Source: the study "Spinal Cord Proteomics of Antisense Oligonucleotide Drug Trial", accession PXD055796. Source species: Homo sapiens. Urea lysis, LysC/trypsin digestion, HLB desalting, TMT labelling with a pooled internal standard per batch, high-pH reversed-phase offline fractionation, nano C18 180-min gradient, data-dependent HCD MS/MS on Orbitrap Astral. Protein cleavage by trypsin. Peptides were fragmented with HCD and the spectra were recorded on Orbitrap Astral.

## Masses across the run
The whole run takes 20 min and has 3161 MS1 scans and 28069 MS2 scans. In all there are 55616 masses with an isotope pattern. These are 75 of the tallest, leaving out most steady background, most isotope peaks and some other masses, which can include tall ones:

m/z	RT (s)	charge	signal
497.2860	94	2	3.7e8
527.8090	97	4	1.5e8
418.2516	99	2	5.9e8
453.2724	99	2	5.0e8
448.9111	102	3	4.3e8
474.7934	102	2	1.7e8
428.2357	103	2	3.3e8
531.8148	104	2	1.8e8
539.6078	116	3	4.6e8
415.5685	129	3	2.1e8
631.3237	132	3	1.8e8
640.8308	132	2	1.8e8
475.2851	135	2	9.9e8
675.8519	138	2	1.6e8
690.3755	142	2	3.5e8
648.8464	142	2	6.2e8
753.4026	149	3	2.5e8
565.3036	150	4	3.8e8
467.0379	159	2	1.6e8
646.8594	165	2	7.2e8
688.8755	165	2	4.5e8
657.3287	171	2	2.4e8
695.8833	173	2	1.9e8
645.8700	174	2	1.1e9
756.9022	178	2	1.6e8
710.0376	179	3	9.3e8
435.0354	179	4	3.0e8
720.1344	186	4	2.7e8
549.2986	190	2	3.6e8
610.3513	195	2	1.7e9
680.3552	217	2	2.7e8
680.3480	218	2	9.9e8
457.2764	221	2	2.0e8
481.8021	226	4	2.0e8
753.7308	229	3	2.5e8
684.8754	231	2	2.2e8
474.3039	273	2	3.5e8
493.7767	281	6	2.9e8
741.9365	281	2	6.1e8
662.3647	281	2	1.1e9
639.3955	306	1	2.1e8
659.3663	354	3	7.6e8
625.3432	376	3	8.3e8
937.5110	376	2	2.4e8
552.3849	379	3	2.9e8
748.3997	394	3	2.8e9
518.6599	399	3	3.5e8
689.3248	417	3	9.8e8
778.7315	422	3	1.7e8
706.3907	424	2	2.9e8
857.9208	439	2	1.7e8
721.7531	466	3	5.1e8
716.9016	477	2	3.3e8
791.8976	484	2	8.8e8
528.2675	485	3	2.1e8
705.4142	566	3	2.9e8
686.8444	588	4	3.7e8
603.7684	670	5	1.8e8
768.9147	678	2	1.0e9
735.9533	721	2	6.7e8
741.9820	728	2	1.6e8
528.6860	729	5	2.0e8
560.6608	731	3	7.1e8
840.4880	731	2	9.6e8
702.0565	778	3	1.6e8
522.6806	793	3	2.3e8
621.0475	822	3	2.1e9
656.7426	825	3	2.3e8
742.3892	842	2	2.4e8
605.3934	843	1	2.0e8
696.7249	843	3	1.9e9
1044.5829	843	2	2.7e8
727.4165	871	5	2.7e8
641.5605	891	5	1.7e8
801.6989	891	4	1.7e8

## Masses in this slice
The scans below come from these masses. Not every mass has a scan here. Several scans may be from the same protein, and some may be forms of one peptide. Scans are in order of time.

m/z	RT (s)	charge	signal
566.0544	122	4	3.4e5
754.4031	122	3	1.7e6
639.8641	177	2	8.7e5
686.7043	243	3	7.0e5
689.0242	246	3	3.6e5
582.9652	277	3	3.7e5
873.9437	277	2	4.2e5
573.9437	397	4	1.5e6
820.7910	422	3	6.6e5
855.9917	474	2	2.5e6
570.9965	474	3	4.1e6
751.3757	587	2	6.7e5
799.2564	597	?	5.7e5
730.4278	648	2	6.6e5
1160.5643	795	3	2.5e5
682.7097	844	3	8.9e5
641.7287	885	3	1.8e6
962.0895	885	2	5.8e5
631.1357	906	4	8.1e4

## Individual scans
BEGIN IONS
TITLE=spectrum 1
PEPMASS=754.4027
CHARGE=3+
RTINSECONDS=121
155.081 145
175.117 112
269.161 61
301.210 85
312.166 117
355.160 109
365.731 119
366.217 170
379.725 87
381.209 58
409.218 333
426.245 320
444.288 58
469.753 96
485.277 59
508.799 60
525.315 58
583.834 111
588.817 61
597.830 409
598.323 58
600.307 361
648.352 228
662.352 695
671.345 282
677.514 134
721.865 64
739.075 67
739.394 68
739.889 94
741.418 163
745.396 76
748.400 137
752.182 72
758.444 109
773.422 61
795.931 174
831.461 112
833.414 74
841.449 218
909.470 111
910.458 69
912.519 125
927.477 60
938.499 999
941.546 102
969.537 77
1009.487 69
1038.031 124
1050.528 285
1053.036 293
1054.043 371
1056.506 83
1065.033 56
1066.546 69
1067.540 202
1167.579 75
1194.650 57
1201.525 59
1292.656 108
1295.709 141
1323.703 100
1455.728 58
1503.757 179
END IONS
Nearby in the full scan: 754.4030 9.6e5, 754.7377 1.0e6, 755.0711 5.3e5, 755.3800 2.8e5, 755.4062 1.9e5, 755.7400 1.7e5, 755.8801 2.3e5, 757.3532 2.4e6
Peptide call: [+304.2071]-RPAEPGGPQEPGLASSPPGR
Posterior probability: 99%
Protein: ATP-binding cassette sub-family A member 2 (ABCA2, Q9BZC7)
Annotated peaks: 938.499 is y(10), 662.352 is b(10)^2, 597.830 is b(9)^2, 600.307 is y(6), 409.218 is y(4)-17, 426.245 is y(4), 1050.528 is y(11)-17, 671.345 is y(7), 841.449 is y(9), 1067.540 is y(11), 1503.757 is y(16), 795.931 is b(13)^2, 741.418 is b(4)-17, 155.081 is internal-PG, 748.400 is p-18^3, 912.519 is b(6), 312.166 is y(3)-17, 831.461 is b(14)^2, 175.117 is y(1), 909.470 is b(16)-18^2, 758.444 is b(4), 355.160 is internal-PQE, 1292.656 is y(13), 941.546 is a(7), 1323.703 is b(10), 469.753 is y(10)^2, 739.889 is b(12)^2 isotope, 379.725 is b(4)^2, 969.537 is b(7), 739.394 is b(12)^2, 588.817 is b(9)-18^2, 485.277 is b(7)^2, 1194.650 is b(9)

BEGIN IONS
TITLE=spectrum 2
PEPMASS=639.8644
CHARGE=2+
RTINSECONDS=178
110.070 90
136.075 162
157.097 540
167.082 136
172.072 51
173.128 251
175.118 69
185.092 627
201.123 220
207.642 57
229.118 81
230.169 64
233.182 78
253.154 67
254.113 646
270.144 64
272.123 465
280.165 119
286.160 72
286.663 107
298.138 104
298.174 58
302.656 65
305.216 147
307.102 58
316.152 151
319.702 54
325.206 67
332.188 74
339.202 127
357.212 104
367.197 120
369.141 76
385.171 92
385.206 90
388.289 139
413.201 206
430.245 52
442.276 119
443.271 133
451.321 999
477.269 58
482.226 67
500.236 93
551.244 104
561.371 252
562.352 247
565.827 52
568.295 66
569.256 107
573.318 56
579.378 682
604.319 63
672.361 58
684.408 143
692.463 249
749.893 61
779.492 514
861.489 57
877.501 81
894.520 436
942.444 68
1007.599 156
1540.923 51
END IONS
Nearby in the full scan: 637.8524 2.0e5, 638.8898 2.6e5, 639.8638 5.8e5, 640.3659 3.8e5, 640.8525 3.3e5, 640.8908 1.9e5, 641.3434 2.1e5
Peptide call: SPSIDSIQK[+304.2071]
Posterior probability: 99%
Protein: Catenin delta-2 (CTNND2, Q9UQB3) (or a close relative)
Annotated peaks: 451.321 is y(1), 579.378 is y(2), 254.113 is b(3)-18, 185.092 is b(2), 157.097 is a(2), 779.492 is y(4), 272.123 is b(3), 894.520 is y(5), 561.371 is y(2)-18, 173.128 is internal-SI-28, 692.463 is y(3), 562.352 is y(2)-17, 201.123 is internal-SI, 413.201 is internal-PSID, 1007.599 is y(6), 316.152 is internal-SID, 305.216 is whole tag, 167.082 is b(2)-18, 367.197 is b(4)-18, 280.165 is internal-PSI-18, 569.256 is b(6)-18, 298.138 is internal-SID-18, 357.212 is a(4), 500.236 is b(5), 385.206 is b(4), 229.118 is internal-ID, 877.501 is y(5)-17, 482.226 is b(5)-18, 298.174 is internal-PSI

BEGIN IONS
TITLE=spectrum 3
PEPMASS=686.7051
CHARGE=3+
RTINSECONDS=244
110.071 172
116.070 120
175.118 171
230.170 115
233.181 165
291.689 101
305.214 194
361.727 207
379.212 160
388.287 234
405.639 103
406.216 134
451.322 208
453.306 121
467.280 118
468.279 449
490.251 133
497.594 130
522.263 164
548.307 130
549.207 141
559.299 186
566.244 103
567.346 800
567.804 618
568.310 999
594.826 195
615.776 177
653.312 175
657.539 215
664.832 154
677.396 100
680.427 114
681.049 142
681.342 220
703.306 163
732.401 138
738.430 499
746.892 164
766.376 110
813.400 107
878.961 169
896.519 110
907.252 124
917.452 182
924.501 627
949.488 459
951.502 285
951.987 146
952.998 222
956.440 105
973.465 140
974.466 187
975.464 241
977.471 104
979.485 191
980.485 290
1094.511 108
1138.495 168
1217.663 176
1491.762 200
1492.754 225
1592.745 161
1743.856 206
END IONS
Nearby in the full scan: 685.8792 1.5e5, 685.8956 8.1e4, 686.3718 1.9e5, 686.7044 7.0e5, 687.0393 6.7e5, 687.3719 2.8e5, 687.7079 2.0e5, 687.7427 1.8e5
Peptide call: [+304.2071]-YVLEDGPEEDRK[+304.2071]
Posterior probability: 98%
Protein: Tubulin-specific chaperone E (TBCE, Q15813)
Annotated peaks: 567.346 is b(2), 924.501 is b(5), 567.804 is y(7)^2, 468.279 is b(1), 1492.754 is y(10) isotope, 451.322 is y(1), 361.727 is y(3)^2, 1491.762 is y(10), 305.214 is whole tag, 559.299 is y(7)-17^2, 680.427 is b(3)

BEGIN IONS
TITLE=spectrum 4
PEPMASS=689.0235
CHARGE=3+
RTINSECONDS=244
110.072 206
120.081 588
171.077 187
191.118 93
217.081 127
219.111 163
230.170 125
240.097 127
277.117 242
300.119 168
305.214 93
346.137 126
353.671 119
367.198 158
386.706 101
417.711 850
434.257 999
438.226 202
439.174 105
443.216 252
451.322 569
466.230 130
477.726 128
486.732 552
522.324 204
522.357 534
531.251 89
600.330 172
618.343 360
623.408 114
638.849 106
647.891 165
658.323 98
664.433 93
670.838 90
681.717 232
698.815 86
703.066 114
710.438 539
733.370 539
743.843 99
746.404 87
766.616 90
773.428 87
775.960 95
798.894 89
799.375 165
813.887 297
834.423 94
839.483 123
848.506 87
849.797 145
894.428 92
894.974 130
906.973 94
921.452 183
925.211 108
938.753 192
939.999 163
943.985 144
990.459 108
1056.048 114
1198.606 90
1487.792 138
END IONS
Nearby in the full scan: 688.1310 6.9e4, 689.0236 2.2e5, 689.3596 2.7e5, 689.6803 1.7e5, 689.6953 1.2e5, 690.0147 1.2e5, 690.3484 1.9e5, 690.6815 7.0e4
Peptide call: [+304.2071]-EPSDTSSAFESTAK[+304.2071]
Posterior probability: 99%
Protein: Nuclear receptor coactivator 7 (NCOA7, Q8NI08)
Annotated peaks: 434.257 is b(1), 120.081 is imm. F, 451.322 is y(1), 710.438 is y(4), 733.370 is b(4), 522.357 is y(2), 618.343 is b(3), 921.452 is b(6), 600.330 is b(3)-18, 300.119 is internal-PSD, 839.483 is y(5), 623.408 is y(3), 834.423 is b(5), 305.214 is whole tag

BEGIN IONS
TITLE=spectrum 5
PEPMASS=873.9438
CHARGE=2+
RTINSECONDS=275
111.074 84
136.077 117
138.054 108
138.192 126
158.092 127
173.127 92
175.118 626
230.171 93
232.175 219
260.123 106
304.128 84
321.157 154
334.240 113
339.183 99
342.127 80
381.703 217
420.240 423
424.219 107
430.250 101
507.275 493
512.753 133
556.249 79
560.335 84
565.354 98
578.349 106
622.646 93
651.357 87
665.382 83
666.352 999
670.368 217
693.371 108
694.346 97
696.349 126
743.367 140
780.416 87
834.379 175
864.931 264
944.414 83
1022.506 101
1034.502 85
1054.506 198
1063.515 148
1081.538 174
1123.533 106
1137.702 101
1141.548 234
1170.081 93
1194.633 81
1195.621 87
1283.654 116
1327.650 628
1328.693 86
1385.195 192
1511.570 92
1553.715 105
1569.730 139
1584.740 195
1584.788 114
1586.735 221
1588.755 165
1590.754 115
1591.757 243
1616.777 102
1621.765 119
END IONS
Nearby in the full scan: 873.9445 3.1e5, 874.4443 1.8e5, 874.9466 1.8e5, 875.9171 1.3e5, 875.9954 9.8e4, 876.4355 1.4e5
Peptide call: [+304.2071]-DSVSSVSDISQYR
Posterior probability: 99%
Protein: Epidermal growth factor receptor kinase substrate 8 (EPS8, Q12929)
Annotated peaks: 666.352 is y(5), 1327.650 is y(12), 175.118 is y(1), 507.275 is b(2), 420.240 is b(1), 864.931 is p-18^2, 1141.548 is y(10), 1054.506 is y(9), 1081.538 is b(8), 321.157 is y(2)-17, 1063.515 is b(8)-18, 158.092 is y(1)-17, 136.077 is imm. Y, 693.371 is b(4), 1123.533 is y(10)-18, 578.349 is a(3), 780.416 is b(5), 665.382 is a(4), 1194.633 is b(9)

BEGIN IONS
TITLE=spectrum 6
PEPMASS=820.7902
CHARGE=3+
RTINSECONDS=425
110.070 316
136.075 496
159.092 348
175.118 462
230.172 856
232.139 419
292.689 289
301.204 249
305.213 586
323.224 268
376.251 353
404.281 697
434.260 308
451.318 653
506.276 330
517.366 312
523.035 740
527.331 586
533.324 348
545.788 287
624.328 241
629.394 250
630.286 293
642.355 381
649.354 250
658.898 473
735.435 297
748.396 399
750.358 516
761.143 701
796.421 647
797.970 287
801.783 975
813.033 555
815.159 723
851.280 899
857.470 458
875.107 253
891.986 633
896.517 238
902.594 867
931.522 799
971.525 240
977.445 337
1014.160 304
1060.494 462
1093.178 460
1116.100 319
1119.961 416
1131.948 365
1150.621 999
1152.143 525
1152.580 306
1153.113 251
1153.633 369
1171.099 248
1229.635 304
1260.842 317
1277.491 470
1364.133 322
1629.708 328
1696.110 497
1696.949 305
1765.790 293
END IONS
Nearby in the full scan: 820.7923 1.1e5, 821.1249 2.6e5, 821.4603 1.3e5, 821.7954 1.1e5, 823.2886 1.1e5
Peptide call: [+304.2071]-ALEEPANDIK[+304.2071]EDAIAPR
Posterior probability: 90%
Protein: Endothelial cell-selective adhesion molecule (ESAM, Q96AP7)
Annotated peaks: 305.213 is whole tag, 527.331 is y(5), 658.898 is y(9)^2, 175.118 is y(1), 857.470 is y(13)^2, 642.355 is y(6), 376.251 is b(1)

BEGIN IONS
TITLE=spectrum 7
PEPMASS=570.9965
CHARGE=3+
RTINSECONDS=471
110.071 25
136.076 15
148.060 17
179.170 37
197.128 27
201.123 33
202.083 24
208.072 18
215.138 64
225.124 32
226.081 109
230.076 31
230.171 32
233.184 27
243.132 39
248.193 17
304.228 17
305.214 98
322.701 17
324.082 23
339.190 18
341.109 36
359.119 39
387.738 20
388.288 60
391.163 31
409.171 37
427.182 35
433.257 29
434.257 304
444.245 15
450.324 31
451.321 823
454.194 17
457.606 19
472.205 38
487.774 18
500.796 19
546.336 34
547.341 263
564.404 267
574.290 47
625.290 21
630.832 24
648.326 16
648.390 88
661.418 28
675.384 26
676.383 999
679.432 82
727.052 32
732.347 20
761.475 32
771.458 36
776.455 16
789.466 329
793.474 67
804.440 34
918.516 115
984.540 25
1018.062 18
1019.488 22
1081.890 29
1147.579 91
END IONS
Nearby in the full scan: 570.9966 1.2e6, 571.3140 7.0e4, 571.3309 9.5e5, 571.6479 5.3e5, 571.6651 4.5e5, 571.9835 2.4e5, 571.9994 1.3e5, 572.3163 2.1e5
Peptide call: [+304.2071]-EIELENDLK[+304.2071]
Posterior probability: 99%
Protein: Tubulin-specific chaperone E (TBCE, Q15813)
Annotated peaks: 676.383 is b(3), 451.321 is y(1), 789.466 is b(4), 434.257 is b(1), 564.404 is y(2), 547.341 is b(2), 918.516 is b(5), 305.214 is whole tag, 1147.579 is b(7), 648.390 is a(3), 679.432 is y(3), 793.474 is y(4), 215.138 is internal-IE-28, 243.132 is internal-IE, 359.119 is internal-END, 472.205 is internal-LEND, 771.458 is b(4)-18, 341.109 is internal-END-18, 761.475 is a(4), 225.124 is internal-IE-18, 230.076 is internal-ND, 661.418 is y(3)-18, 202.083 is internal-ND-28, 776.455 is y(4)-17

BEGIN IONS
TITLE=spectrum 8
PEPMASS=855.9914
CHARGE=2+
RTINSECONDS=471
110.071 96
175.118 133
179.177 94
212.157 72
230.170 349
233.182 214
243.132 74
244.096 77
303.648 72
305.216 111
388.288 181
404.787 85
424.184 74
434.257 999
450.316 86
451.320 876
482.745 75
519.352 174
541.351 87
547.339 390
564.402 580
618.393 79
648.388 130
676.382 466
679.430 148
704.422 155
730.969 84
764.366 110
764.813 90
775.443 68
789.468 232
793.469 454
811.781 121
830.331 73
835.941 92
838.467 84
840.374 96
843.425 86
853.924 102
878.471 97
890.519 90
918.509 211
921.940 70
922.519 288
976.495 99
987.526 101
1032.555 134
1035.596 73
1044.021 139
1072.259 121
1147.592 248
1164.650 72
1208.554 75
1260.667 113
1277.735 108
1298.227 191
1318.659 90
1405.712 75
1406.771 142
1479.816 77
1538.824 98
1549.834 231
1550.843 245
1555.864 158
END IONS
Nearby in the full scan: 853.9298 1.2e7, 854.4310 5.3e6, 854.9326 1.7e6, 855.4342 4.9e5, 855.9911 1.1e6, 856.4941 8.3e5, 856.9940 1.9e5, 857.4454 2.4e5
Same neutral mass as scan 7, in a different charge state and at about the same time. The peaks in common include that scan's b(3), b(4), b(5), b(7), y(1), y(2), y(3) and y(4).
Peptide call: [+304.2071]-EIELENDLK[+304.2071]
Posterior probability: 99%
Protein: Tubulin-specific chaperone E (TBCE, Q15813)
Annotated peaks: 434.257 is b(1), 451.320 is y(1), 564.402 is y(2), 676.382 is b(3), 793.469 is y(4), 547.339 is b(2), 922.519 is y(5), 1147.592 is b(7), 789.468 is b(4), 918.509 is b(5), 519.352 is a(2), 679.430 is y(3), 1032.555 is b(6), 648.388 is a(3), 1260.667 is b(8), 305.216 is whole tag, 1277.735 is y(8), 890.519 is a(5), 243.132 is internal-IE, 1035.596 is y(6), 1164.650 is y(7)

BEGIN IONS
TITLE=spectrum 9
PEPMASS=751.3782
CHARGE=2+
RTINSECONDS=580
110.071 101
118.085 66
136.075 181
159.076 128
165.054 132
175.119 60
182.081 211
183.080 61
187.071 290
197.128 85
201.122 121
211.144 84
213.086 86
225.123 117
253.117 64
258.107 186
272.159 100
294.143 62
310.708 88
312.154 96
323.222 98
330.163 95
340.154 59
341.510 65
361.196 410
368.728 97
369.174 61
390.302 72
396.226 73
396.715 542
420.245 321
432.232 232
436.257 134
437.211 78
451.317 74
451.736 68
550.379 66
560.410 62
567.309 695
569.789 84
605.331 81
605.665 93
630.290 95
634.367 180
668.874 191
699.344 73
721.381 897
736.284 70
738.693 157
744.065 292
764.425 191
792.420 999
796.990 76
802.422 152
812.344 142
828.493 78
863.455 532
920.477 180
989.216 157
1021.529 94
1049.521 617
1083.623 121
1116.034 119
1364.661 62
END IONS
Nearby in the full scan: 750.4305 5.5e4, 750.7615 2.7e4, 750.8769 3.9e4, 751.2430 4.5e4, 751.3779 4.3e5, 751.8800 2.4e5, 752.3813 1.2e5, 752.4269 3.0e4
Peptide call: [+304.2071]-DFPGAAGEISAY
Posterior probability: 99%
Protein: Band 4.1-like protein 2 (EPB41L2, O43491)
Annotated peaks: 792.420 is b(5), 721.381 is b(4), 567.309 is b(2), 1049.521 is b(8), 863.455 is b(6), 420.245 is b(1), 187.071 is internal-GE, 182.081 is y(1), 764.425 is a(5), 258.107 is internal-AGE, 136.075 is imm. Y, 920.477 is b(7), 159.076 is internal-SA, 201.122 is internal-IS, 272.159 is internal-ISA, 312.154 is internal-EIS-18, 330.163 is internal-EIS, 1021.529 is a(8), 253.117 is y(2)

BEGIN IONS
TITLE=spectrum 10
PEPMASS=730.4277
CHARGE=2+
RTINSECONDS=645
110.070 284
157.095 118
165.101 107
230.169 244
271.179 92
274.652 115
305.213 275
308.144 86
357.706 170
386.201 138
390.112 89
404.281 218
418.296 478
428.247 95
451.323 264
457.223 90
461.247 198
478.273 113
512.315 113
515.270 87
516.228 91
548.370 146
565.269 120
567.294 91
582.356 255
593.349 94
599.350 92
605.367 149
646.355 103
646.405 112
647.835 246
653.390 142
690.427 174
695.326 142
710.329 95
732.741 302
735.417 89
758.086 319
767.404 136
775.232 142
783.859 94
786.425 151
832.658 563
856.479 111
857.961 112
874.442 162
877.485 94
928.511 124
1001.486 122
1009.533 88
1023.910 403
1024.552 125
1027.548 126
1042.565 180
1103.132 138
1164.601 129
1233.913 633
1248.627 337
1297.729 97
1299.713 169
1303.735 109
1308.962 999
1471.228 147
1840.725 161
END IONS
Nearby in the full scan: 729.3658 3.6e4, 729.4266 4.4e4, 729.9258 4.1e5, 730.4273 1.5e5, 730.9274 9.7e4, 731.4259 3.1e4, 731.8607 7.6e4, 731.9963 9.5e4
Peptide call: unknown

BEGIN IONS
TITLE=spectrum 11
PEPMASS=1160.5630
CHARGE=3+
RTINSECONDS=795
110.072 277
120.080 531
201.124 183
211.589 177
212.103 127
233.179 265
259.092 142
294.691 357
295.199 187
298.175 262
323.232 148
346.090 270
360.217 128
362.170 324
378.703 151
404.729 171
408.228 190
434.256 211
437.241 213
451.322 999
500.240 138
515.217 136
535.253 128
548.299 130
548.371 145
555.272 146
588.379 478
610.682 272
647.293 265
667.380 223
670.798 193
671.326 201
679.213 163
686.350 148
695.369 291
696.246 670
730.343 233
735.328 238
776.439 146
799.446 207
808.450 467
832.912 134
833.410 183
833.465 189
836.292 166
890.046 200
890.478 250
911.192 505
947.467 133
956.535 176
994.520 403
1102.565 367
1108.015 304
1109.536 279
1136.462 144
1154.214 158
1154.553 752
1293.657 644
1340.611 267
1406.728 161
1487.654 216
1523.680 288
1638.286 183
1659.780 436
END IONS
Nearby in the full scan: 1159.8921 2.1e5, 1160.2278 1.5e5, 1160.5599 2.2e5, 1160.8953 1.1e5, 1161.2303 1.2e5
Peptide call: [+304.2071]-ENFLGEDDDFVDLEELSSQTGGGMHK[+304.2071] picked at isotope +2
Posterior probability: 99%
Protein: Nuclear receptor coactivator 7 (NCOA7, Q8NI08)
Annotated peaks: 451.322 is y(1), 1154.553 is p-17^3 isotope, 1293.657 is y(10), 120.080 is imm. F, 588.379 is y(2), 808.450 is b(4), 994.520 is b(6), 1102.565 is y(8)-17, 294.691 is y(2)^2, 362.170 is internal-DFV, 695.369 is b(3), 1109.536 is b(7), 110.072 is imm. H, 346.090 is internal-DDD, 890.478 is y(6), 667.380 is a(3), 434.256 is b(1), 833.465 is y(5), 833.410 is y(13)^2 isotope, 201.124 is internal-LS, 1406.728 is y(11), 1154.214 is p-17^3, 776.439 is y(4), 259.092 is internal-EE, 832.912 is y(13)^2, 548.299 is b(2), 360.217 is y(3)^2

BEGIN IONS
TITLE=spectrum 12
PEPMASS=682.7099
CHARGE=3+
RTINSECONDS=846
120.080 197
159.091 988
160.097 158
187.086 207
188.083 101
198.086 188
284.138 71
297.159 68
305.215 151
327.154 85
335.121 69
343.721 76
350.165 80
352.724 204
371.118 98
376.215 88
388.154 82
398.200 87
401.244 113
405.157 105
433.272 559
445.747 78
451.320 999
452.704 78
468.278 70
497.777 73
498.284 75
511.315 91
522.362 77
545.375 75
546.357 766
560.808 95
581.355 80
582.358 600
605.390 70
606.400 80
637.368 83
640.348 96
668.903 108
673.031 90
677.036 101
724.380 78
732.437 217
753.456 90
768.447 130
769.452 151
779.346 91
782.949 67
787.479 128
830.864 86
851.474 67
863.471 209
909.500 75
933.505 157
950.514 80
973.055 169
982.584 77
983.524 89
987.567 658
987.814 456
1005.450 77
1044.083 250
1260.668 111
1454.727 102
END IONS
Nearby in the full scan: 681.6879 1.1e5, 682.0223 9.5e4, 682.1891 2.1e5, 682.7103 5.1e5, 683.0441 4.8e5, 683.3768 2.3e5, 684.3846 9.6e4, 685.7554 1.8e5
Peptide call: [+304.2071]-QLWMSLGGTWMK[+304.2071]
Posterior probability: 99%
Protein: Epidermal growth factor receptor kinase substrate 8 (EPS8, Q12929)
Annotated peaks: 451.320 is y(1), 159.091 is imm. W, 546.357 is b(2), 582.358 is y(2), 433.272 is b(1), 732.437 is b(3), 863.471 is b(4), 160.097 is imm. W isotope, 305.215 is whole tag, 768.447 is y(3), 1260.668 is b(9)-18, 405.157 is internal-WMS, 677.036 is p-17^3, 983.524 is y(6), 376.215 is y(3)-17^2, 950.514 is b(5), 909.500 is y(5)-17, 851.474 is y(4)-18

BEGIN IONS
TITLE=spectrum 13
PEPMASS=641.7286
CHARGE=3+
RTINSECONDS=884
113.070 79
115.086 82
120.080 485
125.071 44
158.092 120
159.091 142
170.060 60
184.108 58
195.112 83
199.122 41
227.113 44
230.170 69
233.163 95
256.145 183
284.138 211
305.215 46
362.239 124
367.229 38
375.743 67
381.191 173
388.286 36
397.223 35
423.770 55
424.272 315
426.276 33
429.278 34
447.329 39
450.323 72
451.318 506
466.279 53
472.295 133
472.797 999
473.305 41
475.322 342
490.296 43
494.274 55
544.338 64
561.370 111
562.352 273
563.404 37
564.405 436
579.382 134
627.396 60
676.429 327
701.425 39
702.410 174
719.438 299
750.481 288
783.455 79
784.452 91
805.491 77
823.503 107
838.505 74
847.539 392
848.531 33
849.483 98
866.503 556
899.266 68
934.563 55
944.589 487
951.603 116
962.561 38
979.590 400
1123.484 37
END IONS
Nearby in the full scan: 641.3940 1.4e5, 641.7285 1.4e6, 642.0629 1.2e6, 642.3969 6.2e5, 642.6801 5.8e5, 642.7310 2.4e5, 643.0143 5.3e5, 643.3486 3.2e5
Peptide call: [+304.2071]-GISR[+0.9840]FIPPWLK[+304.2071]
Posterior probability: 90%
Protein: Band 4.1-like protein 2 (EPB41L2, O43491)
Annotated peaks: 472.797 is y(5)^2, 866.503 is b(5), 451.318 is y(1), 944.589 is y(5), 120.080 is imm. F, 564.405 is y(2), 979.590 is b(6), 847.539 is y(4), 475.322 is b(2), 424.272 is y(4)^2, 719.438 is b(4), 750.481 is y(3), 562.352 is b(3), 284.138 is internal-PW, 256.145 is internal-PW-28, 702.410 is b(4)-17, 381.191 is internal-PPW, 159.091 is imm. W, 362.239 is b(1), 849.483 is b(5)-17, 195.112 is internal-PP, 838.505 is a(5), 375.743 is y(3)^2, 544.338 is b(3)-18, 494.274 is internal-IPPW, 305.215 is whole tag, 490.296 is b(6)^2, 701.425 is b(4)-18, 447.329 is a(2), 962.561 is b(6)-17, 367.229 is y(3)-17^2, 397.223 is internal-PWL

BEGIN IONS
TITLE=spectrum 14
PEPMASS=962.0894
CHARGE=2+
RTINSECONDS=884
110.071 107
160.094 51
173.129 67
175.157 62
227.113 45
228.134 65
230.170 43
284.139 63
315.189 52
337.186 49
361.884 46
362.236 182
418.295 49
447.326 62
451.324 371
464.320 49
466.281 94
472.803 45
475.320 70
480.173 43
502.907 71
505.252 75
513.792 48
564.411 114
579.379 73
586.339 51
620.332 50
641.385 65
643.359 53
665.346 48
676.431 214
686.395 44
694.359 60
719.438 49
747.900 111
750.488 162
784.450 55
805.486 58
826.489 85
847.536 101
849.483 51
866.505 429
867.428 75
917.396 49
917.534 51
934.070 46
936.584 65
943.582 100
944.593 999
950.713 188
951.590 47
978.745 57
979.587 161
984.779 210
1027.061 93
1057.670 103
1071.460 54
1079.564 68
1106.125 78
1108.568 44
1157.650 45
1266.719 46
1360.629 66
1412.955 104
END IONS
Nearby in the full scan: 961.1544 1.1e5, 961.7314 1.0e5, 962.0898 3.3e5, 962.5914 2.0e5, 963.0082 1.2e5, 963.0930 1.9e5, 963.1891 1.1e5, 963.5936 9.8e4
Same neutral mass as scan 13, in a different charge state and at about the same time. Recurring here: scan 13's b(5), b(6), y(1), y(2), y(3), y(4), y(5) and y(5)^2.
Peptide call: [+304.2071]-GISR[+0.9840]FIPPWLK[+304.2071]
Posterior probability: 90%
Protein: Band 4.1-like protein 2 (EPB41L2, O43491)
Annotated peaks: 944.593 is y(5), 866.505 is b(5), 451.324 is y(1), 362.236 is b(1), 750.488 is y(3), 979.587 is b(6), 564.411 is y(2), 1057.670 is y(6), 847.536 is y(4), 475.320 is b(2), 284.139 is internal-PW, 447.326 is a(2), 849.483 is b(5)-17, 719.438 is b(4), 951.590 is a(6), 472.803 is y(5)^2

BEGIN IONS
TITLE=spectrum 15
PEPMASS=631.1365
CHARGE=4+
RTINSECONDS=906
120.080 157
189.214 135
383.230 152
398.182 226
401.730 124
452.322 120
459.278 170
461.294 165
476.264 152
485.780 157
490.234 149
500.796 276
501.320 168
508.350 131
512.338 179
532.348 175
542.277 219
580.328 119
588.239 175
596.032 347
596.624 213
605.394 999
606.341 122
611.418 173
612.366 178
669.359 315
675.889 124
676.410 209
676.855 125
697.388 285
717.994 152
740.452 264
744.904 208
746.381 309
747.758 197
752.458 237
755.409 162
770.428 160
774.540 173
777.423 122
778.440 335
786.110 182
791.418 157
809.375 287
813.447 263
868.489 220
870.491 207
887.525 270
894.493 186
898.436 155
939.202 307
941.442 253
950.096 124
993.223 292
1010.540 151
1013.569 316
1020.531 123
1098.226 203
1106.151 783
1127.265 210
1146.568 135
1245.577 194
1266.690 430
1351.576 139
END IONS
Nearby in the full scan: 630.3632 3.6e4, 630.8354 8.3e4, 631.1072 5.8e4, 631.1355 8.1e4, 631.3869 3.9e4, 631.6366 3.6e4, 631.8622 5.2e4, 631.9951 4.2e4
Peptide call: [+304.2071]-VLQTAAIPSLPTGLFVSAK[+304.2071]
Posterior probability: 60%
Protein: C3 and PZP-like alpha-2-macroglobulin domain-containing protein 8 (CPAMD8, Q8IZJ3), if the peptide is right
Annotated peaks: 612.366 is y(9)^2, 120.080 is imm. F

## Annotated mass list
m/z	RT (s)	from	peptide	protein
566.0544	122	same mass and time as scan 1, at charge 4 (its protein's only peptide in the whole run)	[+304.2071]-RPAEPGGPQEPGLASSPPGR	ABCA2 (rests on one peptide)
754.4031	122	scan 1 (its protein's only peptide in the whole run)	[+304.2071]-RPAEPGGPQEPGLASSPPGR	ABCA2 (rests on one peptide)
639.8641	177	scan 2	SPSIDSIQK[+304.2071]	CTNND2 (or a close relative)
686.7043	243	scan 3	[+304.2071]-YVLEDGPEEDRK[+304.2071]	TBCE
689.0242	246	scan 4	[+304.2071]-EPSDTSSAFESTAK[+304.2071]	NCOA7
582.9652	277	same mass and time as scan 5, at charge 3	[+304.2071]-DSVSSVSDISQYR	EPS8
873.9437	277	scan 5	[+304.2071]-DSVSSVSDISQYR	EPS8
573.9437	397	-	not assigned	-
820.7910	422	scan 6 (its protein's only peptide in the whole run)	[+304.2071]-ALEEPANDIK[+304.2071]EDAIAPR	ESAM (rests on one peptide)
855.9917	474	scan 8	[+304.2071]-EIELENDLK[+304.2071]	TBCE
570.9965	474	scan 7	[+304.2071]-EIELENDLK[+304.2071]	TBCE
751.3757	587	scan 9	[+304.2071]-DFPGAAGEISAY	EPB41L2
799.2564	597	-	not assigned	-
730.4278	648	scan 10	not assigned	-
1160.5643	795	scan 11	[+304.2071]-ENFLGEDDDFVDLEELSSQTGGGMHK[+304.2071] picked at isotope +2	NCOA7
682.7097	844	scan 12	[+304.2071]-QLWMSLGGTWMK[+304.2071]	EPS8
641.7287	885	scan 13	[+304.2071]-GISR[+0.9840]FIPPWLK[+304.2071]	EPB41L2
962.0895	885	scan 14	[+304.2071]-GISR[+0.9840]FIPPWLK[+304.2071]	EPB41L2
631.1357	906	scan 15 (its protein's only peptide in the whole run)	[+304.2071]-VLQTAAIPSLPTGLFVSAK[+304.2071] (uncertain)	CPAMD8, if the peptide is right (rests on one peptide)

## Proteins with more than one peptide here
- Scans 3, 7 and 8: 2 peptides of Tubulin-specific chaperone E (TBCE, Q15813). These scans cover residues 89-100 and 502-510 of its 527 residues.
- Scans 4 and 11: 2 peptides of Nuclear receptor coactivator 7 (NCOA7, Q8NI08). These scans cover residues 393-432 of its 942 residues.
- Scans 5 and 12: 2 peptides of Epidermal growth factor receptor kinase substrate 8 (EPS8, Q12929). These scans cover residues 54-66 and 404-415 of its 822 residues.
- Scans 9, 13 and 14: 2 peptides of Band 4.1-like protein 2 (EPB41L2, O43491). These scans cover residues 73-83 and 566-577 of its 1005 residues.